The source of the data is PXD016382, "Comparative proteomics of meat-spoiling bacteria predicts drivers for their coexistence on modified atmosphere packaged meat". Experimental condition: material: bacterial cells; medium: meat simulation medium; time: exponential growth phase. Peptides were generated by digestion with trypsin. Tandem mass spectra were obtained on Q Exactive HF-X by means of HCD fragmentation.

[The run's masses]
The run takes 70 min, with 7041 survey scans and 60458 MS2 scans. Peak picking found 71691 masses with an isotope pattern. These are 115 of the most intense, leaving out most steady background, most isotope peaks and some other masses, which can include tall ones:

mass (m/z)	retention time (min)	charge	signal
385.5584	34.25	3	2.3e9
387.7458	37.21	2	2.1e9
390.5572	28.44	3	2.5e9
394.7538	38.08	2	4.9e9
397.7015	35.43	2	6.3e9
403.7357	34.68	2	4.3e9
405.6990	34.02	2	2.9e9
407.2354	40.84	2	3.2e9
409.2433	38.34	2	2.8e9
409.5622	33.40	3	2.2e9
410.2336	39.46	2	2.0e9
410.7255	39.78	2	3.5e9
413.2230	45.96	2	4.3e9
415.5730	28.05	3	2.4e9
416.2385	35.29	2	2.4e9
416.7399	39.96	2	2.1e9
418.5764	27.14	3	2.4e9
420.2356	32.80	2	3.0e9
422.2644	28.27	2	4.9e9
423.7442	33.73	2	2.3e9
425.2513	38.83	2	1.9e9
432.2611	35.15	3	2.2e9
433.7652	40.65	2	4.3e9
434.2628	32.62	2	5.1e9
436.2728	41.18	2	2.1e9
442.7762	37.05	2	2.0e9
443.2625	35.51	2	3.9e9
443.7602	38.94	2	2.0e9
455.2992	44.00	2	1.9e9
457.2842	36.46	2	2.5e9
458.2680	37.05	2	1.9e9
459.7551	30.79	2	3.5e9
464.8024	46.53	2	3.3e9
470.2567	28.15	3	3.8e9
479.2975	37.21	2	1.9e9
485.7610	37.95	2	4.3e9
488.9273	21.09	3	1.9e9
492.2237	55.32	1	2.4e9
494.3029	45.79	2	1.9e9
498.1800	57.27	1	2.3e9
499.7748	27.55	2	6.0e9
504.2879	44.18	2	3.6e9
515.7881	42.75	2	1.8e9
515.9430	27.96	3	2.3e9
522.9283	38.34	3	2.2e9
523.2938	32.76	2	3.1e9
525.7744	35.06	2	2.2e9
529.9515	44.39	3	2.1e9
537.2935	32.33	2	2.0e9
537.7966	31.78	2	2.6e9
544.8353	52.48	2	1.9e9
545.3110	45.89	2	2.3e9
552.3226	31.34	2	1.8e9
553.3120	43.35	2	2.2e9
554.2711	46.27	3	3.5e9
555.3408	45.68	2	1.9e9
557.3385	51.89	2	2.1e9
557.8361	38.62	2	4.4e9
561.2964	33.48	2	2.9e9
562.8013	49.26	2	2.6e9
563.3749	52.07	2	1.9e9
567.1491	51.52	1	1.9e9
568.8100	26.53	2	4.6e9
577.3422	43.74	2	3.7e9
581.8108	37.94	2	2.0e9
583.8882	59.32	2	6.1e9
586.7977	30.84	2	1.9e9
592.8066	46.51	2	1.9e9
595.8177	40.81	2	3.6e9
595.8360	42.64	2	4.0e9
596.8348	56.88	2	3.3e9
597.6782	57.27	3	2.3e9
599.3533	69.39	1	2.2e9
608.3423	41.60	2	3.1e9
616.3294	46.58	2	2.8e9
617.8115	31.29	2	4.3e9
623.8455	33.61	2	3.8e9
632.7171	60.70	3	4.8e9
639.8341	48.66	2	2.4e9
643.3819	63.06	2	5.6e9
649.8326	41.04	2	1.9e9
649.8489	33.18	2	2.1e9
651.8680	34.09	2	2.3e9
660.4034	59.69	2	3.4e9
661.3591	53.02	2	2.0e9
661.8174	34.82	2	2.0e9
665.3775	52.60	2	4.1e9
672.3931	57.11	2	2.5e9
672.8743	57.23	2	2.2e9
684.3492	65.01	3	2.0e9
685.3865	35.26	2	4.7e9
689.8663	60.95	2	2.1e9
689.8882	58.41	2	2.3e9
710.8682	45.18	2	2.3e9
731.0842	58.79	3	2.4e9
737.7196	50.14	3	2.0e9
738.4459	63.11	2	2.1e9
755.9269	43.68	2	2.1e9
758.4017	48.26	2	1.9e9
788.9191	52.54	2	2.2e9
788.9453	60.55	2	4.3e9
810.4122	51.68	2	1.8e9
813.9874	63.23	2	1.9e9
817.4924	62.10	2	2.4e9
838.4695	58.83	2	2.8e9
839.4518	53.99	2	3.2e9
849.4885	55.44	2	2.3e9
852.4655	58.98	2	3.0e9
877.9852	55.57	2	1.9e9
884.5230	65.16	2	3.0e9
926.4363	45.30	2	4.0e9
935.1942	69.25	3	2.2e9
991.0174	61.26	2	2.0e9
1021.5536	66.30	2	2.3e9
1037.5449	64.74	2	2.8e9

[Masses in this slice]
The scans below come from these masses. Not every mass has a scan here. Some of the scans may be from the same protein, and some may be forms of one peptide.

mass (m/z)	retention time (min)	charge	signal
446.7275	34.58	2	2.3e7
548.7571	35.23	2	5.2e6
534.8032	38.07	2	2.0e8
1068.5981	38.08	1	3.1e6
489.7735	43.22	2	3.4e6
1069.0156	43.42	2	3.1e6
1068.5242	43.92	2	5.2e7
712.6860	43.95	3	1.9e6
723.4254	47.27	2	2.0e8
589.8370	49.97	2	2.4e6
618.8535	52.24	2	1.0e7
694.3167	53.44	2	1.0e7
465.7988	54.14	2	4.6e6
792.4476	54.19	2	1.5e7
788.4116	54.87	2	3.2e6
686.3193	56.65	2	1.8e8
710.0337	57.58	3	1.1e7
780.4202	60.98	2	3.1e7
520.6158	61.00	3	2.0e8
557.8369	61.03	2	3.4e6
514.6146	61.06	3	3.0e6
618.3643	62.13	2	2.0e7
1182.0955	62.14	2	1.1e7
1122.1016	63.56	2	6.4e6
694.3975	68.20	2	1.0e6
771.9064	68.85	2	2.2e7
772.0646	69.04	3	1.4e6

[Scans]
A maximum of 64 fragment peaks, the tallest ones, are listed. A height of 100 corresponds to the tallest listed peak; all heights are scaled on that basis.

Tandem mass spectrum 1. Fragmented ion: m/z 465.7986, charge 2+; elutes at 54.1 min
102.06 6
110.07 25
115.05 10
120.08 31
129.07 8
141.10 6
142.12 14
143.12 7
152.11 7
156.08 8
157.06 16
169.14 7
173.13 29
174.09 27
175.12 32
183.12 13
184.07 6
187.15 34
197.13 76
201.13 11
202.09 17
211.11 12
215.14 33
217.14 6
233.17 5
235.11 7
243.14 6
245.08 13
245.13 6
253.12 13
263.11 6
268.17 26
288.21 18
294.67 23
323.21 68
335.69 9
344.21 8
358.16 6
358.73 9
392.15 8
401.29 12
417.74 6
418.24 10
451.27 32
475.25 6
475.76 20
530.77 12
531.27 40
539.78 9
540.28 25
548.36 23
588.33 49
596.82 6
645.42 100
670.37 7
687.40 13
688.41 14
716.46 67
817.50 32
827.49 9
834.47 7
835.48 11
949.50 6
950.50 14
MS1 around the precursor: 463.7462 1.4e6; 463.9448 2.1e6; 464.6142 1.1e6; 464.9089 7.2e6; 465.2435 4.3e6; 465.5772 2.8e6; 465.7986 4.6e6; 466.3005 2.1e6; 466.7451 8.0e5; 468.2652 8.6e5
Interpretation: LTAPFILR (0.99)
Annotated peaks: 175.12 [y1], 288.21 [y2], 401.29 [y3], 548.36 [y4], 645.42 [y5], 323.21 [y5^2], 716.46 [y6], 358.73 [y6^2], 817.50 [y7], 215.14 [b2], 197.13 [b2-H2O], 268.17 [b3-H2O], 187.15 [a2], 217.14 [internal PF-CO], 245.13 [internal PF], 120.08 [imm F]
Likely interfering peptide: NSIEDFVHYIR/3 at m/z 464.91, with 202.09 [b2], 451.27 [y3], 588.33 [y4], 687.40 [y5], 834.47 [y6], 949.50 [y7]

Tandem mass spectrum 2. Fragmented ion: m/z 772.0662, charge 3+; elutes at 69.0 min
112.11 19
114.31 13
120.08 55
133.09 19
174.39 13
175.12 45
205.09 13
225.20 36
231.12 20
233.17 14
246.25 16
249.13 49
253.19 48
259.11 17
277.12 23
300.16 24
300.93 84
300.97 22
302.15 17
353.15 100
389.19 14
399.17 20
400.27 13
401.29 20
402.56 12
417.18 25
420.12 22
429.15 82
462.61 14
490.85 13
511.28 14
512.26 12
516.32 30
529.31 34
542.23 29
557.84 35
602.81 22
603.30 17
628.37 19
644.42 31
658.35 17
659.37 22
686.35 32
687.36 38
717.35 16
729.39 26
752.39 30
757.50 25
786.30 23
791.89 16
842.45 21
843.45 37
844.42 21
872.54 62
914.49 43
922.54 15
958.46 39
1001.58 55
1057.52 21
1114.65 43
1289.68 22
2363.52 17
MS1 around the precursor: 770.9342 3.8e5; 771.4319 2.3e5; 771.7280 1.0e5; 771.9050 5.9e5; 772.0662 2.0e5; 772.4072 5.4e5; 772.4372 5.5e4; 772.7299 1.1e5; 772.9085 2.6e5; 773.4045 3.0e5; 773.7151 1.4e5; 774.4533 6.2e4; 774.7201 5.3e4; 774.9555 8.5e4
Interpretation: HEVESRQDAM(+15.99)LEDLKDLLR picked at isotope +1 (0.85) / something else (0.15)
Annotated peaks: 175.12 [y1], 401.29 [y3], 516.32 [y4], 644.42 [y5], 757.50 [y6], 872.54 [y7], 1001.58 [y8], 557.84 [y9^2]

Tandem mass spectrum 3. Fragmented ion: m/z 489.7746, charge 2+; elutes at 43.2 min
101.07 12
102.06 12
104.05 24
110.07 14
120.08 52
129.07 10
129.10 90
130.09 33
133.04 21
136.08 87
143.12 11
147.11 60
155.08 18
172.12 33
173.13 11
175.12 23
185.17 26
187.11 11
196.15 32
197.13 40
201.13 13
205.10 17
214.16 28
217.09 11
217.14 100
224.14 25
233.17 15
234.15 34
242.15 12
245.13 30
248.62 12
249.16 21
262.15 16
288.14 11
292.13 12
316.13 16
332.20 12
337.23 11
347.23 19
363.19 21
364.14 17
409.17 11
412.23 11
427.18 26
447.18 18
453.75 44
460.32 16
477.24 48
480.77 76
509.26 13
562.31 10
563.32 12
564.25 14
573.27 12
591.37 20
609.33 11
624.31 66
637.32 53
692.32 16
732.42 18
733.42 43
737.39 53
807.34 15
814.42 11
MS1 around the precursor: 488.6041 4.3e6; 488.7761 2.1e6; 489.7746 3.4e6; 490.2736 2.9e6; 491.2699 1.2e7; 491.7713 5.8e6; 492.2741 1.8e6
Interpretation: QLLFNTDK (0.99)
Annotated peaks: 147.11 [y1], 262.15 [y2], 363.19 [y3], 477.24 [y4], 624.31 [y5], 737.39 [y6], 242.15 [b2], 129.10 [y1-H2O], 130.09 [y1-NH3], 224.14 [b2-H2O], 337.23 [b3-H2O], 814.42 [b7-H2O], 101.07 [a1], 214.16 [a2], 480.77 [prec-H2O^2], 120.08 [imm F]

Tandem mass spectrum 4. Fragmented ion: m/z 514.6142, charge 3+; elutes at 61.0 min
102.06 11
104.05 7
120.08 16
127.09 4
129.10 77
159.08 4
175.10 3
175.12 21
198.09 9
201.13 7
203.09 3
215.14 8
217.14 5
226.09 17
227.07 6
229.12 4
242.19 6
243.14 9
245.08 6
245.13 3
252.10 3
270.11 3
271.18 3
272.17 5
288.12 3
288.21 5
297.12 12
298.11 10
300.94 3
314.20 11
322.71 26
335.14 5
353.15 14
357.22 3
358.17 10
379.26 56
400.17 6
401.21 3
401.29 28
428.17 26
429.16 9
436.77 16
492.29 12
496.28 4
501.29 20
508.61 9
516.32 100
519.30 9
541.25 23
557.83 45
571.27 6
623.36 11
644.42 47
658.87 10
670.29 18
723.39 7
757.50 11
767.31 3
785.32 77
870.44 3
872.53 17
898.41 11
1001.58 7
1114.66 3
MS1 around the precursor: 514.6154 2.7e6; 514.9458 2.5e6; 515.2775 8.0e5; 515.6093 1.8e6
Interpretation: QD(-18.01)AMLEDLKDLLR (0.85) / something else (0.15)
Annotated peaks: 175.12 [y1], 288.21 [y2], 401.29 [y3], 516.32 [y4], 644.42 [y5], 322.71 [y5^2], 757.50 [y6], 379.26 [y6^2], 872.53 [y7], 436.77 [y7^2], 1001.58 [y8], 501.29 [y8^2], 1114.66 [y9], 557.83 [y9^2], 623.36 [y10^2], 658.87 [y11^2], 226.09 [b2], 297.12 [b3], 428.17 [b4], 541.25 [b5], 670.29 [b6], 785.32 [b7], 898.41 [b8], 571.27 [b10^2], 271.18 [y2-NH3], 314.20 [y5-NH3^2], 492.29 [y8-H2O^2], 767.31 [b7-H2O], 198.09 [a2], 400.17 [a4], 508.61 [prec-H2O^3], 201.13 [internal DL-CO], 203.09 [internal AM], 215.14 [internal LE-CO], 217.14 [internal ML-CO], 227.07 [internal ED-H2O], 229.12 [internal DL], 242.19 [internal LK], 243.14 [internal LE], 245.08 [internal ED], 245.13 [internal ML], 357.22 [internal DLK], 358.17 [internal LED], 102.06 [imm E], 104.05 [imm M]

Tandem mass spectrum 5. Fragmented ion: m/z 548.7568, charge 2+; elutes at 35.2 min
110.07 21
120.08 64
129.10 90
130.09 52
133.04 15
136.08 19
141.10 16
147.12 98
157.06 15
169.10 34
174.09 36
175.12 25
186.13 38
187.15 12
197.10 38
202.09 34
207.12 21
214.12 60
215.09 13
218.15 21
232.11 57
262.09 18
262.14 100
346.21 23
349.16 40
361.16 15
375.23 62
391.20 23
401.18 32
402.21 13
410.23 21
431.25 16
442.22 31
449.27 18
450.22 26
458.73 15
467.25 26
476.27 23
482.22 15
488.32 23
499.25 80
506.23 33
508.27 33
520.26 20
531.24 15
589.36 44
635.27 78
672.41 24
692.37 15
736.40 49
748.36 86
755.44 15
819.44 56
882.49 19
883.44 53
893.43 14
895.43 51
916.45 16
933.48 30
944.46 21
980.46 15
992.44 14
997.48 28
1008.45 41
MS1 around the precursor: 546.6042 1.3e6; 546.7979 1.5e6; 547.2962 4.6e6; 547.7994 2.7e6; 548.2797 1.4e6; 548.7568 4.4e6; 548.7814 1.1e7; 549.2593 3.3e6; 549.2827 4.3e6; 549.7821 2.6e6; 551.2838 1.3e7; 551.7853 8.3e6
Interpretation: NSFIEDSER (0.99)
Annotated peaks: 175.12 [y1], 391.20 [y3], 506.23 [y4], 635.27 [y5], 748.36 [y6], 895.43 [y7], 202.09 [b2], 349.16 [b3], 174.09 [a2], 120.08 [imm F]

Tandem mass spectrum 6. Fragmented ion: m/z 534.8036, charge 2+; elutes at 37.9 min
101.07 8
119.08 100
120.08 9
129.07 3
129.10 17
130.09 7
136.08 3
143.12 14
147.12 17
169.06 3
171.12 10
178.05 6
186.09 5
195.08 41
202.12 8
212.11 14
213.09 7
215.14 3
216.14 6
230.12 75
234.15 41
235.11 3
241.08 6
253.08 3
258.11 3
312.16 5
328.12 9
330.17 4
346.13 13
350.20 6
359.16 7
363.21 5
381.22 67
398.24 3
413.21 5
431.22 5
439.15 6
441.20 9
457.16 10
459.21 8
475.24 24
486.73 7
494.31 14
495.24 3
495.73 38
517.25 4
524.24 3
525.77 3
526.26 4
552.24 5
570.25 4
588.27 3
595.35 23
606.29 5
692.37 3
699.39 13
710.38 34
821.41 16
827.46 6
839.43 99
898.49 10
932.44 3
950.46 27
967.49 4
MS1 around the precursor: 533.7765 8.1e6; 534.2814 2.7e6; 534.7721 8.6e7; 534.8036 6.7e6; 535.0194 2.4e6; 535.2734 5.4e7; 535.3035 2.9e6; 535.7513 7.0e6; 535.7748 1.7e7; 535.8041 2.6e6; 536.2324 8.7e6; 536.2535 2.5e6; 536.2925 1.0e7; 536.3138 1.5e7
Interpretation: AVAGAPFGPGPK (0.90)
Annotated peaks: 147.12 [y1], 398.24 [y4], 699.39 [y7], 350.20 [y7^2], 827.46 [y9], 898.49 [y10], 171.12 [b2], 129.10 [y1-H2O], 130.09 [y1-NH3], 381.22 [y4-NH3], 143.12 [a2], 120.08 [imm F]

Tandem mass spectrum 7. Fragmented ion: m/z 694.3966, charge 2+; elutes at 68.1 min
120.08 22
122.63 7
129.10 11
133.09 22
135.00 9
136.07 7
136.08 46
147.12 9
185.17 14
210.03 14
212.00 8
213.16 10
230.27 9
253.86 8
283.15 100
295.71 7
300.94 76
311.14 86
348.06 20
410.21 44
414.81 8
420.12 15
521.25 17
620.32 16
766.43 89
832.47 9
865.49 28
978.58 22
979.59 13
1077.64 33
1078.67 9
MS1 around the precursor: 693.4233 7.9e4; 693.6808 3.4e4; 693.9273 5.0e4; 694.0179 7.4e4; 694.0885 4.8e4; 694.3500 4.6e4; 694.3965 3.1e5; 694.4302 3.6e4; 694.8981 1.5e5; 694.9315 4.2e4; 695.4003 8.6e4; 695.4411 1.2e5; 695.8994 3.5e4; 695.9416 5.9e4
Interpretation: YFVIVPFFEVK (0.90)
Annotated peaks: 147.12 [y1], 766.43 [y6], 865.49 [y7], 978.58 [y8], 1077.64 [y9], 311.14 [b2], 410.21 [b3], 129.10 [y1-H2O], 283.15 [a2], 185.17 [internal VI-CO], 213.16 [internal VI], 521.25 [internal PFFE], 120.08 [imm F], 136.08 [imm Y]

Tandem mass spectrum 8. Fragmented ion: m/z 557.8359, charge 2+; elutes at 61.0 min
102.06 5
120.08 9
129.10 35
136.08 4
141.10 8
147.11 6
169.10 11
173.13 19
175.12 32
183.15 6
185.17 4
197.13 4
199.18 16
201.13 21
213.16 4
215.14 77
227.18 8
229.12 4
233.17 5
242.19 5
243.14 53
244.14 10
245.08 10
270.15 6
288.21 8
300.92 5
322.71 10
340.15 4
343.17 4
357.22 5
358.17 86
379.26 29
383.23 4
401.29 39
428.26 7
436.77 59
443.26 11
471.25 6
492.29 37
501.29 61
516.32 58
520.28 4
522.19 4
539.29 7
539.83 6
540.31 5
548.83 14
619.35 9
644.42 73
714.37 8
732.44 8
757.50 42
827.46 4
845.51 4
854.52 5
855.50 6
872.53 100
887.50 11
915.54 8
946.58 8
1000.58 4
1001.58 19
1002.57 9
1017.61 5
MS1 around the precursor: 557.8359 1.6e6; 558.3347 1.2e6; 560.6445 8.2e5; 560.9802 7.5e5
Relative to scan 4, this peptide measures about 427.16 Da lighter. The two peak together, so the shorter may have broken off the longer in the ion source. Recurring here: that scan's y5, y5^2, y6, y6^2, y7, y7^2, y8 and y8^2. Shifted by that mass: scan 4's b6 to 243.14 (b2 here), b7 to 358.17 (b3 here), b8 to 471.25 (b4 here).
Interpretation: LEDLKDLLR (0.99)
Annotated peaks: 175.12 [y1], 288.21 [y2], 401.29 [y3], 516.32 [y4], 644.42 [y5], 322.71 [y5^2], 757.50 [y6], 379.26 [y6^2], 872.53 [y7], 436.77 [y7^2], 1001.58 [y8], 501.29 [y8^2], 243.14 [b2], 358.17 [b3], 471.25 [b4], 714.37 [b6], 827.46 [b7], 854.52 [y7-H2O], 855.50 [y7-NH3], 428.26 [y7-NH3^2], 492.29 [y8-H2O^2], 340.15 [b3-H2O], 215.14 [a2], 443.26 [a4], 548.83 [prec-H2O^2], 199.18 [internal LL-CO], 201.13 [internal DL-CO], 227.18 [internal LL], 229.12 [internal DL], 242.19 [internal LK], 245.08 [internal ED], 357.22 [internal DLK], 102.06 [imm E]

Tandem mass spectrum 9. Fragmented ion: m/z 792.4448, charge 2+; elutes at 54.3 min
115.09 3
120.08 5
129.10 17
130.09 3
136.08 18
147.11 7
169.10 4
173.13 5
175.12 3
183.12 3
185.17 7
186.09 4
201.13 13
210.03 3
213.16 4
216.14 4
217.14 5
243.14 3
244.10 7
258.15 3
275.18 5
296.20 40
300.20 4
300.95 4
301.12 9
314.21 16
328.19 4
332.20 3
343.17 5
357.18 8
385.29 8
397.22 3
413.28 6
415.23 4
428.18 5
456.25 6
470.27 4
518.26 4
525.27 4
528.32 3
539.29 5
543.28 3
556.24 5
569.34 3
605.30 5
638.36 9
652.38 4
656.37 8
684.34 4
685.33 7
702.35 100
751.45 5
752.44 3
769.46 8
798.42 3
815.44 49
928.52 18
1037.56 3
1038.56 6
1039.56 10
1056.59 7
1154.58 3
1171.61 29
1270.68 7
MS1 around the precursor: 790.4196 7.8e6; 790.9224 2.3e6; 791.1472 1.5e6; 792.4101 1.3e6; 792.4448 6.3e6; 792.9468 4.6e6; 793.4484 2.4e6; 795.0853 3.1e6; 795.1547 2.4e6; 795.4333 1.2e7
Interpretation: LSLVDQILPSNEQK (0.99)
Annotated peaks: 147.11 [y1], 275.18 [y2], 518.26 [y4], 605.30 [y5], 702.35 [y6], 815.44 [y7], 928.52 [y8], 1056.59 [y9], 1171.61 [y10], 1270.68 [y11], 201.13 [b2], 314.21 [b3], 413.28 [b4], 656.37 [b6], 769.46 [b7], 129.10 [y1-H2O], 130.09 [y1-NH3], 258.15 [y2-NH3], 684.34 [y6-H2O], 685.33 [y6-NH3], 798.42 [y7-NH3], 456.25 [y8-NH3^2], 1038.56 [y9-H2O], 1039.56 [y9-NH3], 1154.58 [y10-NH3], 183.12 [b2-H2O], 296.20 [b3-H2O], 638.36 [b6-H2O], 751.45 [b7-H2O], 752.44 [b7-NH3], 173.13 [a2], 385.29 [a4], 185.17 [internal LV-CO], 213.16 [internal LV], 244.10 [internal DQ], 300.20 [internal SLV], 328.19 [internal LVD], 343.17 [internal VDQ], 357.18 [internal DQI], 415.23 [internal SLVD], 428.18 [internal PSNE], 470.27 [internal DQIL], 556.24 [internal PSNEQ]

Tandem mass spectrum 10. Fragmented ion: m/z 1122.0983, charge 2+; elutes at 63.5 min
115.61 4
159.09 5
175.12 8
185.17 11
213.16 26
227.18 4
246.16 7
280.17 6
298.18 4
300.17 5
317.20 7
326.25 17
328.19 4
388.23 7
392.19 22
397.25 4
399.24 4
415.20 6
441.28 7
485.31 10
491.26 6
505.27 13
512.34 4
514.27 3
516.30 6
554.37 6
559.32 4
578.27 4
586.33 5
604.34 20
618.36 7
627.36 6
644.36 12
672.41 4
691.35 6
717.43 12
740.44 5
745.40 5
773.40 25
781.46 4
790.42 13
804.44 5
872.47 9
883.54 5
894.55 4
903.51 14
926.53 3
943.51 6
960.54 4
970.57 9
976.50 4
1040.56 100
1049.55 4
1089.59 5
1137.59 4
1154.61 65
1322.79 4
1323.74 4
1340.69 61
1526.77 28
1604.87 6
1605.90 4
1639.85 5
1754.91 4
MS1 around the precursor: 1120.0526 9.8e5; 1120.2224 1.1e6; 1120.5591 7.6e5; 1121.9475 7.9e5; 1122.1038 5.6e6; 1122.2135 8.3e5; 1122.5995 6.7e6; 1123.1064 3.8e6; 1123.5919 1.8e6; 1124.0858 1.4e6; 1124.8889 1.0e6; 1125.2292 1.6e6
Interpretation: VILYDLWWNPAVEQQAAAR (0.99)
Annotated peaks: 175.12 [y1], 246.16 [y2], 317.20 [y3], 388.23 [y4], 516.30 [y5], 644.36 [y6], 773.40 [y7], 872.47 [y8], 943.51 [y9], 1040.56 [y10], 1154.61 [y11], 1340.69 [y12], 1526.77 [y13], 1639.85 [y14], 213.16 [b2], 326.25 [b3], 604.34 [b5], 717.43 [b6], 903.51 [b7], 1089.59 [b8], 300.17 [y3-NH3], 1137.59 [y11-NH3], 586.33 [b5-H2O], 185.17 [a2], 227.18 [internal IL], 392.19 [internal LYD], 415.20 [internal DLW], 505.27 [internal ILYD], 578.27 [internal YDLW], 159.09 [imm W]

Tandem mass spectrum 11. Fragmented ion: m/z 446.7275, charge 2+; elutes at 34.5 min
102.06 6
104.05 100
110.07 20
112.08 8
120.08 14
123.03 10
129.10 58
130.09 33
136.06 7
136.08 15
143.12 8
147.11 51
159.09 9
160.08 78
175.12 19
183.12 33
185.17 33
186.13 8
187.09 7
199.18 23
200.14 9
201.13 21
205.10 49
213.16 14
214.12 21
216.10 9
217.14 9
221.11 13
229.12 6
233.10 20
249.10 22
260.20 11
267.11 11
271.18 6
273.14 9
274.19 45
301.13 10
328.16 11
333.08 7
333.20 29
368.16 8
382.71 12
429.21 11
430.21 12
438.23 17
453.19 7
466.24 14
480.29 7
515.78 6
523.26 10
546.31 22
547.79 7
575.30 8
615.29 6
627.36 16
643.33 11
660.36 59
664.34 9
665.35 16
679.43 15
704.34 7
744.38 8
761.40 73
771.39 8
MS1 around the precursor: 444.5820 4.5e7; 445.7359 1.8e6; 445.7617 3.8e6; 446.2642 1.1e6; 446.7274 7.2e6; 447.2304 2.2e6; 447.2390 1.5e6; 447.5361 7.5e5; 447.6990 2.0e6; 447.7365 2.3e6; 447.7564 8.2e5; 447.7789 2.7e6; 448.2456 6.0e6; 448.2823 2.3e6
Interpretation: MTNVNWK (0.99)
Annotated peaks: 147.11 [y1], 333.20 [y2], 546.31 [y4], 660.36 [y5], 761.40 [y6], 233.10 [b2], 129.10 [y1-H2O], 130.09 [y1-NH3], 430.21 [y3-NH3], 643.33 [y5-NH3], 744.38 [y6-NH3], 205.10 [a2], 328.16 [internal NVN], 104.05 [imm M], 159.09 [imm W]

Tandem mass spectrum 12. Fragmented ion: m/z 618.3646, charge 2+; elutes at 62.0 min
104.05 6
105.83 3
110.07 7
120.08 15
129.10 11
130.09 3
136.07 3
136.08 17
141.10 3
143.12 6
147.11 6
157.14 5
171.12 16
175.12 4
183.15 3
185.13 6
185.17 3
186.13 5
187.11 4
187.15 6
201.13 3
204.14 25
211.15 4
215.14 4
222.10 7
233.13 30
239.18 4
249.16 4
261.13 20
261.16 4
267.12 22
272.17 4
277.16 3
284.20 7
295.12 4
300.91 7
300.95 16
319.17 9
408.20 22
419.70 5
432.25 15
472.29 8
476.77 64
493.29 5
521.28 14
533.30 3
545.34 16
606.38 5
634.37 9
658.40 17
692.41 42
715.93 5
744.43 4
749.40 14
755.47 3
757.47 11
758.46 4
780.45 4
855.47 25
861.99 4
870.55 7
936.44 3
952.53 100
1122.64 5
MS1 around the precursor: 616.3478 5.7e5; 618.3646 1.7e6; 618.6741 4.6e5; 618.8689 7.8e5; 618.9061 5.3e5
Interpretation: LGIPYFLLDGK (0.99)
Annotated peaks: 147.11 [y1], 204.14 [y2], 319.17 [y3], 432.25 [y4], 545.34 [y5], 692.41 [y6], 855.47 [y7], 952.53 [y8], 476.77 [y8^2], 533.30 [y9^2], 1122.64 [y10], 171.12 [b2], 284.20 [b3], 129.10 [y1-H2O], 130.09 [y1-NH3], 186.13 [y2-H2O], 187.11 [y2-NH3], 143.12 [a2], 183.15 [internal IP-CO], 211.15 [internal IP], 233.13 [internal PY-CO], 261.13 [internal PY], 408.20 [internal PYF], 521.28 [internal IPYF], 634.37 [internal PYFLL], 749.40 [internal PYFLLD], 120.08 [imm F], 136.08 [imm Y]

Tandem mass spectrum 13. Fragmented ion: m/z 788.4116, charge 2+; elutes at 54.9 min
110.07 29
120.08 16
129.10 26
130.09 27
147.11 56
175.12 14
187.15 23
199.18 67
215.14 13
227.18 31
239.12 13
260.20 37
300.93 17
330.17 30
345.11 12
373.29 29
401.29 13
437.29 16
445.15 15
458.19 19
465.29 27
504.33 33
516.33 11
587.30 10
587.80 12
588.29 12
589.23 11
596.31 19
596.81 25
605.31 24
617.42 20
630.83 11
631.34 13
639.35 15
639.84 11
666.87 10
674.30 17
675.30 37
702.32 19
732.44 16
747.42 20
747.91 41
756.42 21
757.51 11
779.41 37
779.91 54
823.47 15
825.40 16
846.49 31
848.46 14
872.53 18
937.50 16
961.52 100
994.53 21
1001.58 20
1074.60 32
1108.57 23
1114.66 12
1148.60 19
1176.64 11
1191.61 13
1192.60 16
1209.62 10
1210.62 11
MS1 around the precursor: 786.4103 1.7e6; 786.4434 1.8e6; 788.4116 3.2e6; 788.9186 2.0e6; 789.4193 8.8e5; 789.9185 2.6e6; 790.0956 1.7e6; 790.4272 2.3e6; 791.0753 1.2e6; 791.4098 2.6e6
Against scan 4, the neutral mass is about 33.99 Da heavier. Shared peaks include scan 4's y1, y3, y4, y6, y7, y8 and y9.
Interpretation: QDAM(+15.99)LEDLKDLLR (0.90)
Annotated peaks: 175.12 [y1], 401.29 [y3], 516.33 [y4], 757.51 [y6], 872.53 [y7], 1001.58 [y8], 1114.66 [y9], 666.87 [y11^2], 445.15 [b4-NH3], 756.42 [prec-CH4SO^2], 779.41 [prec-H2O^2], 779.91 [prec-NH3^2]

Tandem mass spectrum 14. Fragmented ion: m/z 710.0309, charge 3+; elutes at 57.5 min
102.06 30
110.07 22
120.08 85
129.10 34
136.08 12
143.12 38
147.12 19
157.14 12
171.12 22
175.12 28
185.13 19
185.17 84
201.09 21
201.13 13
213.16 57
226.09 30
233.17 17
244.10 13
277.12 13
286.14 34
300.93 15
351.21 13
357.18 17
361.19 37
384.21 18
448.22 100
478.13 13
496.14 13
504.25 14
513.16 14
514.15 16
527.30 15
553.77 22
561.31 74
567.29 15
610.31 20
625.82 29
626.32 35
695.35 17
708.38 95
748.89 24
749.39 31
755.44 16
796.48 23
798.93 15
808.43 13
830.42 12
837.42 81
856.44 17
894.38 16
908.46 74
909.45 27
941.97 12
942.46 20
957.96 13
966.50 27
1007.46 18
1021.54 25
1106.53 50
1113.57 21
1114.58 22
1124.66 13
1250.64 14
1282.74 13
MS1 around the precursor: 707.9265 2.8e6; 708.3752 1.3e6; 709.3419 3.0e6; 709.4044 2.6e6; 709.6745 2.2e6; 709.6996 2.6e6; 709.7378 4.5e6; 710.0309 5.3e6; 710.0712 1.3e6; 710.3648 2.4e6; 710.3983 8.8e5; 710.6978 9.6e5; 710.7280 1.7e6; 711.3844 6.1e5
Interpretation: VLAEKC(+57.02)EFELAEFISGER picked at isotope +1 (0.99)
Annotated peaks: 175.12 [y1], 361.19 [y3], 448.22 [y4], 561.31 [y5], 708.38 [y6], 837.42 [y7], 908.46 [y8], 1021.54 [y9], 957.96 [y16^2], 213.16 [b2], 830.42 [b7], 1106.53 [b9], 553.77 [b9^2], 610.31 [b10^2], 185.17 [a2], 157.14 [internal LA-CO], 185.13 [internal LA], 201.09 [internal AE], 201.13 [internal IS], 277.12 [internal EF], 102.06 [imm E], 120.08 [imm F]

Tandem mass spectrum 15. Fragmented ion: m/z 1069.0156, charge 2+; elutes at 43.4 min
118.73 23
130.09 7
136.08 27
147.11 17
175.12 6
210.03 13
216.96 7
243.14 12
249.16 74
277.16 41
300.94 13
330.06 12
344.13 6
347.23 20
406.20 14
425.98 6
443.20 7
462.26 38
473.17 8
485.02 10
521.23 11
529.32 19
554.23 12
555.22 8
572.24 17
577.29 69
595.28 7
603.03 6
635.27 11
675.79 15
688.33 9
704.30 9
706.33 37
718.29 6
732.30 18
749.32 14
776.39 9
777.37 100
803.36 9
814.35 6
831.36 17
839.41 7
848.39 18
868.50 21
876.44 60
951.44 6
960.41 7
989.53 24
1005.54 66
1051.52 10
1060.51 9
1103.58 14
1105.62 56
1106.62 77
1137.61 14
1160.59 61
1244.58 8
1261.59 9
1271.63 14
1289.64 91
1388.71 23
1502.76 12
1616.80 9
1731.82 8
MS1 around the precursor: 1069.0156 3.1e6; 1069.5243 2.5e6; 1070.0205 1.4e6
Interpretation: YIEDNNVEGNIVAEN(+0.98)DTVK (0.99)
Annotated peaks: 147.11 [y1], 347.23 [y3], 462.26 [y4], 577.29 [y5], 706.33 [y6], 777.37 [y7], 876.44 [y8], 989.53 [y9], 1103.58 [y10], 1160.59 [y11], 1289.64 [y12], 1388.71 [y13], 1502.76 [y14], 1616.80 [y15], 1731.82 [y16], 277.16 [b2], 406.20 [b3], 521.23 [b4], 749.32 [b6], 848.39 [b7], 1261.59 [b11], 130.09 [y1-NH3], 688.33 [y6-H2O], 1271.63 [y12-H2O], 732.30 [b6-NH3], 831.36 [b7-NH3], 960.41 [b8-NH3], 249.16 [a2], 1060.51 [prec-NH3^2], 243.14 [internal IE], 344.13 [internal DNN], 443.20 [internal DNNV], 136.08 [imm Y]

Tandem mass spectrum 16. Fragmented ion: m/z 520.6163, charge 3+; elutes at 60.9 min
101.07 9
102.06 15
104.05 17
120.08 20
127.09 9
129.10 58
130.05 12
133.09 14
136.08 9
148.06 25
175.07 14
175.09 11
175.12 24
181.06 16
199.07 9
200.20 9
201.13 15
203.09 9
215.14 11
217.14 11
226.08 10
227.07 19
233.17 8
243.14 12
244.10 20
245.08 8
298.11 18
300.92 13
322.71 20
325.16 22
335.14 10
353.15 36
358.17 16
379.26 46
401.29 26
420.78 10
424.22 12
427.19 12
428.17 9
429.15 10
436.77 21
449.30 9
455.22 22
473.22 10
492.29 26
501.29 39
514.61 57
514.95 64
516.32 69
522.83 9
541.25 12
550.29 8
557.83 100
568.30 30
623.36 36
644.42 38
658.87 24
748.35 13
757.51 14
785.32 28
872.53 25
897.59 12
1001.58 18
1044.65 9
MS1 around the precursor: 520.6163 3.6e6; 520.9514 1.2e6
Against scan 13, the neutral mass is about 15.98 Da lighter. Shared peaks include that scan's y1, y3, y4, y6, y7 and y8. Shifted by that mass, divided by the ion's charge: that scan's y11^2 to 658.87.
Interpretation: QDAMLEDLKDLLR (0.99)
Annotated peaks: 175.12 [y1], 401.29 [y3], 516.32 [y4], 644.42 [y5], 322.71 [y5^2], 757.51 [y6], 379.26 [y6^2], 872.53 [y7], 436.77 [y7^2], 1001.58 [y8], 501.29 [y8^2], 557.83 [y9^2], 623.36 [y10^2], 658.87 [y11^2], 244.10 [b2], 492.29 [y8-H2O^2], 226.08 [b2-H2O], 227.07 [b2-NH3], 298.11 [b3-NH3], 428.17 [b4-H2O], 429.15 [b4-NH3], 541.25 [b5-H2O], 785.32 [b7-H2O], 101.07 [a1], 514.61 [prec-H2O^3], 514.95 [prec-NH3^3], 175.09 [internal AM-CO], 203.09 [internal AM], 215.14 [internal LE-CO], 243.14 [internal LE], 245.08 [internal ED], 358.17 [internal LED], 102.06 [imm E], 104.05 [imm M]

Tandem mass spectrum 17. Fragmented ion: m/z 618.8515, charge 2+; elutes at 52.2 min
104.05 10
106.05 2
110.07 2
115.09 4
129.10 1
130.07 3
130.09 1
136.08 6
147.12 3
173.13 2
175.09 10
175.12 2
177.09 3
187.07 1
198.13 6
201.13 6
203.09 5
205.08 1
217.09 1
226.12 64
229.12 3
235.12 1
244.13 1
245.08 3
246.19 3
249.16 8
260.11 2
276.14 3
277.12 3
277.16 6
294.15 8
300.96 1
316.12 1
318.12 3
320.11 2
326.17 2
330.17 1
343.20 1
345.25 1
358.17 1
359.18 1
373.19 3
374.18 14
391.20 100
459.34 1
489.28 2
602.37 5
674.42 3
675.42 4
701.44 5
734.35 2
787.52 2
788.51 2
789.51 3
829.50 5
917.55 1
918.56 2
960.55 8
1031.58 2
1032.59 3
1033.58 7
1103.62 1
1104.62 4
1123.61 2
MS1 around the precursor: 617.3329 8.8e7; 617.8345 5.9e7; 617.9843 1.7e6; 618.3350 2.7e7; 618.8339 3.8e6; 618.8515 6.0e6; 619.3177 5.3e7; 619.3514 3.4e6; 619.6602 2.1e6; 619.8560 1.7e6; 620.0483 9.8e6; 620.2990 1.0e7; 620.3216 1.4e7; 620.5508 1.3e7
Interpretation: IYMQVINSLR (0.99)
Annotated peaks: 175.12 [y1], 489.28 [y4], 602.37 [y5], 701.44 [y6], 829.50 [y7], 960.55 [y8], 1123.61 [y9], 277.16 [b2], 249.16 [a2], 104.05 [imm M], 136.08 [imm Y]
Likely interfering peptide: MADELSELVVK/2 at m/z 617.33, with 147.12 [y1], 203.09 [b2], 246.19 [y2], 318.12 [b3], 345.25 [y3], 674.42 [y6], 1031.58 [y9]

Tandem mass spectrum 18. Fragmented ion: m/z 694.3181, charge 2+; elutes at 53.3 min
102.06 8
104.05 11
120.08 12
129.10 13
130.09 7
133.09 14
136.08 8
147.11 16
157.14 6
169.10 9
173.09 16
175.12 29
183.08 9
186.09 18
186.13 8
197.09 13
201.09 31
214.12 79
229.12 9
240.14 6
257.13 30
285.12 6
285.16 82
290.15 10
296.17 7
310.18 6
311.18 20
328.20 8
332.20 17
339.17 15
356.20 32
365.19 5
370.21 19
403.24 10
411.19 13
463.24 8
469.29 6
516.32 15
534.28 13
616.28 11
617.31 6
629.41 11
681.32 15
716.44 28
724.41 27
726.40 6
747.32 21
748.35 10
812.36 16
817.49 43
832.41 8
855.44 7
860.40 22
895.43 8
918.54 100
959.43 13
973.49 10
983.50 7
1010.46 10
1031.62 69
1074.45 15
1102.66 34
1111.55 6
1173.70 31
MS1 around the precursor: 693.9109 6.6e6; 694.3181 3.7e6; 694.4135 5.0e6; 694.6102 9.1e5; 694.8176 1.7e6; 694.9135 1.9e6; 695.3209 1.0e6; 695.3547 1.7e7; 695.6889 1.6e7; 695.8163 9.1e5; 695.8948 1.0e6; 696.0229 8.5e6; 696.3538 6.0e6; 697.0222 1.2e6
Interpretation: EALDFMM(+15.99)AMGQK (0.98)
Annotated peaks: 147.11 [y1], 332.20 [y3], 463.24 [y4], 534.28 [y5], 681.32 [y6], 812.36 [y7], 959.43 [y8], 1074.45 [y9], 201.09 [b2], 129.10 [y1-H2O], 130.09 [y1-NH3], 617.31 [y6-CH4SO], 748.35 [y7-CH4SO], 895.43 [y8-CH4SO], 1010.46 [y9-CH4SO], 183.08 [b2-H2O], 296.17 [b3-H2O], 411.19 [b4-H2O], 102.06 [a1], 173.09 [a2], 104.05 [imm M], 120.08 [imm F]
Likely interfering peptide: VNAALTTSILIDR/2 at m/z 693.91, with 175.12 [y1], 214.12 [b2], 285.16 [b3], 290.15 [y2], 356.20 [b4], 403.24 [y3], 469.29 [b5], 516.32 [y4], 629.41 [y5], 716.44 [y6], 817.49 [y7], 918.54 [y8], 1031.62 [y9], 1102.66 [y10], 1173.70 [y11]

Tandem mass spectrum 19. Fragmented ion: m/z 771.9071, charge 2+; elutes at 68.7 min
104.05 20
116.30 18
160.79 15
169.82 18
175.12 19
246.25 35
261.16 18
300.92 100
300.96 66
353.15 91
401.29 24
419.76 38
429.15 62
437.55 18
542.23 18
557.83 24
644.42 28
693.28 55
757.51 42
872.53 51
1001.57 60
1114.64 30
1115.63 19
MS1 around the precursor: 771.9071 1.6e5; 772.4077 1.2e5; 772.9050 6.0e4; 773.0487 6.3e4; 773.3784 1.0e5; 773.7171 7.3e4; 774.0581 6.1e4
Against scan 16, this peptide measures about 17.03 Da lighter. The peaks in common include scan 16's y1, y3, y5, y6, y7, y8 and y9^2.
Interpretation: (-17.03)-QDAMLEDLKDLLR (0.99)
Annotated peaks: 175.12 [y1], 401.29 [y3], 644.42 [y5], 757.51 [y6], 872.53 [y7], 1001.57 [y8], 1114.64 [y9], 557.83 [y9^2], 429.15 [b4], 542.23 [b5], 104.05 [imm M]

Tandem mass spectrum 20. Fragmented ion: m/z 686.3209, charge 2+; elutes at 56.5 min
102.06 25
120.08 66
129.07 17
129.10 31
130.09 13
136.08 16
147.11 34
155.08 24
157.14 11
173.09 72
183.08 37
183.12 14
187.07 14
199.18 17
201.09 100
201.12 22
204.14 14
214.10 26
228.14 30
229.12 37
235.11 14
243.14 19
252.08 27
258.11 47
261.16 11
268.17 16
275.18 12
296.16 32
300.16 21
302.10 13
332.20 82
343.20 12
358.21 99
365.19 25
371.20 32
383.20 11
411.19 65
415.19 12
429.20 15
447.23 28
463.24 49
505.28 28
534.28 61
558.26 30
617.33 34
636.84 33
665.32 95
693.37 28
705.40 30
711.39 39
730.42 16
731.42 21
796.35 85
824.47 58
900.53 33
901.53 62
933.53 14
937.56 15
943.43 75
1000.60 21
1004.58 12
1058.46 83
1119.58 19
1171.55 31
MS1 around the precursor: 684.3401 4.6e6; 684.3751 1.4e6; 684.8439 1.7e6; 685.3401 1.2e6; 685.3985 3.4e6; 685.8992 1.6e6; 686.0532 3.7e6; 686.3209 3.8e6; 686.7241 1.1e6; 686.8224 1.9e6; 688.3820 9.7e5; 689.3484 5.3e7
Against scan 18, this peptide measures about 15.99 Da lighter. The peaks in common include that scan's b2, y1, y3, y4 and y5. Moved by the same mass: scan 18's y6 to 665.32, y8 to 943.43, y9 to 1058.46.
Interpretation: EALDFMMAMGQK (0.99)
Annotated peaks: 147.11 [y1], 275.18 [y2], 332.20 [y3], 463.24 [y4], 534.28 [y5], 665.32 [y6], 943.43 [y8], 1058.46 [y9], 1171.55 [y10], 201.09 [b2], 429.20 [b4], 129.10 [y1-H2O], 130.09 [y1-NH3], 183.08 [b2-H2O], 296.16 [b3-H2O], 411.19 [b4-H2O], 558.26 [b5-H2O], 102.06 [a1], 173.09 [a2], 201.12 [internal LD-CO], 229.12 [internal LD], 300.16 [internal ALD], 120.08 [imm F]

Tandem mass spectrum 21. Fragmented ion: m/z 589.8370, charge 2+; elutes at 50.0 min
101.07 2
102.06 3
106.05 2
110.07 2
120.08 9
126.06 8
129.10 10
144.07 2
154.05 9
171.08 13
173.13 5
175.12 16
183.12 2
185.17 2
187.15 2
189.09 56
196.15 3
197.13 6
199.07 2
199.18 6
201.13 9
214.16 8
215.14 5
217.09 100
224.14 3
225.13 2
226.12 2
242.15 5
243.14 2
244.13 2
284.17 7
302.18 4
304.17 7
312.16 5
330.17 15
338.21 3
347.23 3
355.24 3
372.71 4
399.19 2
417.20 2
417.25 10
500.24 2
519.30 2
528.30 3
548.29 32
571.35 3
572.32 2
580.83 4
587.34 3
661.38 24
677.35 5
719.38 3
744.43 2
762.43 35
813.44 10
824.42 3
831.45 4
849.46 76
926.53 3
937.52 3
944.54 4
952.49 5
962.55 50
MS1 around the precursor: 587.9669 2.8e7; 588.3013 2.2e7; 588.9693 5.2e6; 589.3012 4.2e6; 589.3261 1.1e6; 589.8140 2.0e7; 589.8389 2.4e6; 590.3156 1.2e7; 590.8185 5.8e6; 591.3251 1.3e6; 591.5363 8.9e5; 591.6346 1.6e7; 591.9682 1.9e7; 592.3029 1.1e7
Relative to scan 3, this peptide measures about 200.12 Da heavier. The peaks in common include scan 3's b2. Moved by the same mass: that scan's y1 to 347.23 (y3 here), y4 to 677.35 (y6 here), y5 to 824.42 (y7 here), y6 to 937.52 (y8 here).
Interpretation: QLLFNTDKLS (0.90)
Annotated peaks: 106.05 [y1], 347.23 [y3], 677.35 [y6], 824.42 [y7], 937.52 [y8], 242.15 [b2], 355.24 [b3], 201.13 [y2-H2O], 330.17 [y6-H2O^2], 224.14 [b2-H2O], 225.13 [b2-NH3], 338.21 [b3-NH3], 528.30 [b9-H2O^2], 101.07 [a1], 214.16 [a2], 580.83 [prec-H2O^2], 120.08 [imm F]
Likely interfering peptide: SELSTLMIER/2 at m/z 589.81, with 175.12 [y1], 217.09 [b2], 304.17 [y2], 417.20 [b4], 417.25 [y3], 548.29 [y4], 661.38 [y5], 762.43 [y6], 849.46 [y7], 962.55 [y8]

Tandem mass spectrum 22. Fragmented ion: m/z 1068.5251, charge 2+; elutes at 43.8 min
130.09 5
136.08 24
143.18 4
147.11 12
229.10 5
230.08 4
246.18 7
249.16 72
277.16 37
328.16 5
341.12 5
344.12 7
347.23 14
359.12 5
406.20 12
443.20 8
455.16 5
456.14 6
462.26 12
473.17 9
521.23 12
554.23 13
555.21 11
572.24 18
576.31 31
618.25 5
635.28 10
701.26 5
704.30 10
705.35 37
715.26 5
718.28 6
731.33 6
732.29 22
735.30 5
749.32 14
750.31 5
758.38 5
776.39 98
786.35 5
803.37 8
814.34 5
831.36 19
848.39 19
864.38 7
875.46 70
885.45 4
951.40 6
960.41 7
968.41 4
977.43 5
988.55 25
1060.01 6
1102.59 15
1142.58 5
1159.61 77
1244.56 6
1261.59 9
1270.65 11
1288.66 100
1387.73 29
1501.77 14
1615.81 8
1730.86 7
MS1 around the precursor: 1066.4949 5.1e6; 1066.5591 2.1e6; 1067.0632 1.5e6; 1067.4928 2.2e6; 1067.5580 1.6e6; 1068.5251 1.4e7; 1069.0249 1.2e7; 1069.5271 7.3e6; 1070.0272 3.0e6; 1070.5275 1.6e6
Against scan 15, the neutral mass is about 0.98 Da lighter. The peaks in common include that scan's b3, b4, b6, b7, b11, y1, y3 and y4. Moved by the same mass: that scan's y5 to 576.31, y6 to 705.35, y7 to 776.39, y8 to 875.46, y9 to 988.55.
Interpretation: YIEDNNVEGNIVAENDTVK (0.99)
Annotated peaks: 147.11 [y1], 246.18 [y2], 347.23 [y3], 462.26 [y4], 576.31 [y5], 705.35 [y6], 776.39 [y7], 875.46 [y8], 988.55 [y9], 1102.59 [y10], 1159.61 [y11], 1288.66 [y12], 1387.73 [y13], 1501.77 [y14], 1615.81 [y15], 1730.86 [y16], 277.16 [b2], 406.20 [b3], 521.23 [b4], 635.28 [b5], 749.32 [b6], 848.39 [b7], 977.43 [b8], 1261.59 [b11], 130.09 [y1-NH3], 758.38 [y7-H2O], 1142.58 [y11-NH3], 1270.65 [y12-H2O], 618.25 [b5-NH3], 732.29 [b6-NH3], 831.36 [b7-NH3], 960.41 [b8-NH3], 1244.56 [b11-NH3], 249.16 [a2], 1060.01 [prec-NH3^2], 229.10 [internal NN], 230.08 [internal DN], 328.16 [internal NNV], 341.12 [internal EDN-H2O], 344.12 [internal DNN], 359.12 [internal EDN], 443.20 [internal DNNV], 473.17 [internal EDNN], 136.08 [imm Y]

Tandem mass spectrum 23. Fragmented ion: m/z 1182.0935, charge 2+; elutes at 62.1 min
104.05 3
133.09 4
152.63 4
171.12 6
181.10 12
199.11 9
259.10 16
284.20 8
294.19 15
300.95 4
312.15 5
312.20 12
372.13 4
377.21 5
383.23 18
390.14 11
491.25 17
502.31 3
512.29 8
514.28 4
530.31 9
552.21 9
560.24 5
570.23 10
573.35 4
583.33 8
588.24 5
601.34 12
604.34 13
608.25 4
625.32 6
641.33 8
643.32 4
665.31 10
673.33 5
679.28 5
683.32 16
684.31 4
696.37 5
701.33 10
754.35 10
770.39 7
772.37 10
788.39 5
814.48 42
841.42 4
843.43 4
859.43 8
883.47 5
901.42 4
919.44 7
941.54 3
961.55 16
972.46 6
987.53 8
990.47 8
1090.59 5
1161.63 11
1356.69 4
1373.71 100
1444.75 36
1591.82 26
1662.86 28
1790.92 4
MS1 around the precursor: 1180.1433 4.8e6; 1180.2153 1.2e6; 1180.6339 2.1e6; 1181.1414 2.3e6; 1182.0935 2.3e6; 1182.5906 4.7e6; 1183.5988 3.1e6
Interpretation: EEMPTIAFAPDAEFPIINTEK (0.99)
Annotated peaks: 377.21 [y3], 491.25 [y4], 604.34 [y5], 814.48 [y7], 961.55 [y8], 1090.59 [y9], 1161.63 [y10], 1373.71 [y12], 1444.75 [y13], 1591.82 [y14], 1662.86 [y15], 987.53 [y18^2], 259.10 [b2], 390.14 [b3], 588.24 [b5], 701.33 [b6], 772.37 [b7], 919.44 [b8], 990.47 [b9], 1356.69 [y12-NH3], 372.13 [b3-H2O], 570.23 [b5-H2O], 683.32 [b6-H2O], 754.35 [b7-H2O], 901.42 [b8-H2O], 972.46 [b9-H2O], 560.24 [a5], 673.33 [a6], 171.12 [internal PT-CO], 181.10 [internal PT-H2O], 199.11 [internal PT], 294.19 [internal PTI-H2O], 312.20 [internal PTI], 383.23 [internal PTIA], 530.31 [internal PTIAF], 601.34 [internal PTIAFA], 104.05 [imm M]

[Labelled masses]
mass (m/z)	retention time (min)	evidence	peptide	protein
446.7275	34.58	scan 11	MTNVNWK	Putative promiscuous peptidase/deacylase (A0A2X0S351)
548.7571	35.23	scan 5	NSFIEDSER	yhaJ
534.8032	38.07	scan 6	AVAGAPFGPGPK	Putative promiscuous peptidase/deacylase (A0A2X0S351)
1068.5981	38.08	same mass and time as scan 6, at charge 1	AVAGAPFGPGPK	Putative promiscuous peptidase/deacylase (A0A2X0S351)
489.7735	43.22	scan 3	QLLFNTDK	Putative SNF2 family N-terminal domain protein (A0A2X0QGL6)
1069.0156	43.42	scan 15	YIEDNNVEGNIVAEN(+0.98)DTVK	Putative promiscuous peptidase/deacylase (A0A2X0S351)
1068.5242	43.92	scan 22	YIEDNNVEGNIVAENDTVK	Putative promiscuous peptidase/deacylase (A0A2X0S351)
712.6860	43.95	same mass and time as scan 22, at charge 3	YIEDNNVEGNIVAENDTVK	Putative promiscuous peptidase/deacylase (A0A2X0S351)
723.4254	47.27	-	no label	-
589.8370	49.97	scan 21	QLLFNTDKLS	Putative SNF2 family N-terminal domain protein (A0A2X0QGL6)
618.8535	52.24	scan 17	IYMQVINSLR	Putative SNF2 family N-terminal domain protein (A0A2X0QGL6)
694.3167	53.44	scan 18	EALDFMM(+15.99)AMGQK	Putative promiscuous peptidase/deacylase (A0A2X0S351)
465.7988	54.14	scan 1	LTAPFILR	Putative SNF2 family N-terminal domain protein (A0A2X0QGL6)
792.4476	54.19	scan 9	LSLVDQILPSNEQK	Putative SNF2 family N-terminal domain protein (A0A2X0QGL6)
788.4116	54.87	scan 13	QDAM(+15.99)LEDLKDLLR	Putative promiscuous peptidase/deacylase (A0A2X0S351)
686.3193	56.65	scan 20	EALDFMMAMGQK	Putative promiscuous peptidase/deacylase (A0A2X0S351)
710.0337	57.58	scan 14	VLAEKC(+57.02)EFELAEFISGER picked at isotope +1	Putative promiscuous peptidase/deacylase (A0A2X0S351)
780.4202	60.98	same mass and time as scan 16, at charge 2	QDAMLEDLKDLLR	Putative promiscuous peptidase/deacylase (A0A2X0S351)
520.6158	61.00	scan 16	QDAMLEDLKDLLR	Putative promiscuous peptidase/deacylase (A0A2X0S351)
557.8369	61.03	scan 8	LEDLKDLLR	Putative promiscuous peptidase/deacylase (A0A2X0S351)
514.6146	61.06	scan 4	QD(-18.01)AMLEDLKDLLR	Putative promiscuous peptidase/deacylase (A0A2X0S351)
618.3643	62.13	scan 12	LGIPYFLLDGK	Putative SNF2 family N-terminal domain protein (A0A2X0QGL6)
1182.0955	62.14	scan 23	EEMPTIAFAPDAEFPIINTEK	Putative promiscuous peptidase/deacylase (A0A2X0S351)
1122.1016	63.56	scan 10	VILYDLWWNPAVEQQAAAR	Putative SNF2 family N-terminal domain protein (A0A2X0QGL6)
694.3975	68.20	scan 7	YFVIVPFFEVK	yhaJ
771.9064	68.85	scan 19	(-17.03)-QDAMLEDLKDLLR	Putative promiscuous peptidase/deacylase (A0A2X0S351)
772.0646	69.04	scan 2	HEVESRQDAM(+15.99)LEDLKDLLR picked at isotope +1	Putative promiscuous peptidase/deacylase (A0A2X0S351)

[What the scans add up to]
- Scans 1, 3, 9, 10, 12, 17 and 21: 7 peptides of Putative SNF2 family N-terminal domain protein (BTBSAS_190028, A0A2X0QGL6). These scans cover residues 782-789, 818-827, 908-918, 958-976, 1009-1022 and 1032-1041 of its 1041 residues.
- Scans 2, 4, 6, 8, 11, 13, 14, 15, 16, 18, 19, 20, 22 and 23: 9 peptides of Putative promiscuous peptidase/deacylase (BTBSAS_100030, A0A2X0S351). These scans cover residues 1-26, 36-59, 167-187, 200-217 and 245-263 of its 468 residues.
- Scans 5 and 7: 2 peptides of Putative membrane protease (yhaJ, A0A1D2JT79). These scans cover residues 85-95 and 161-169 of its 184 residues.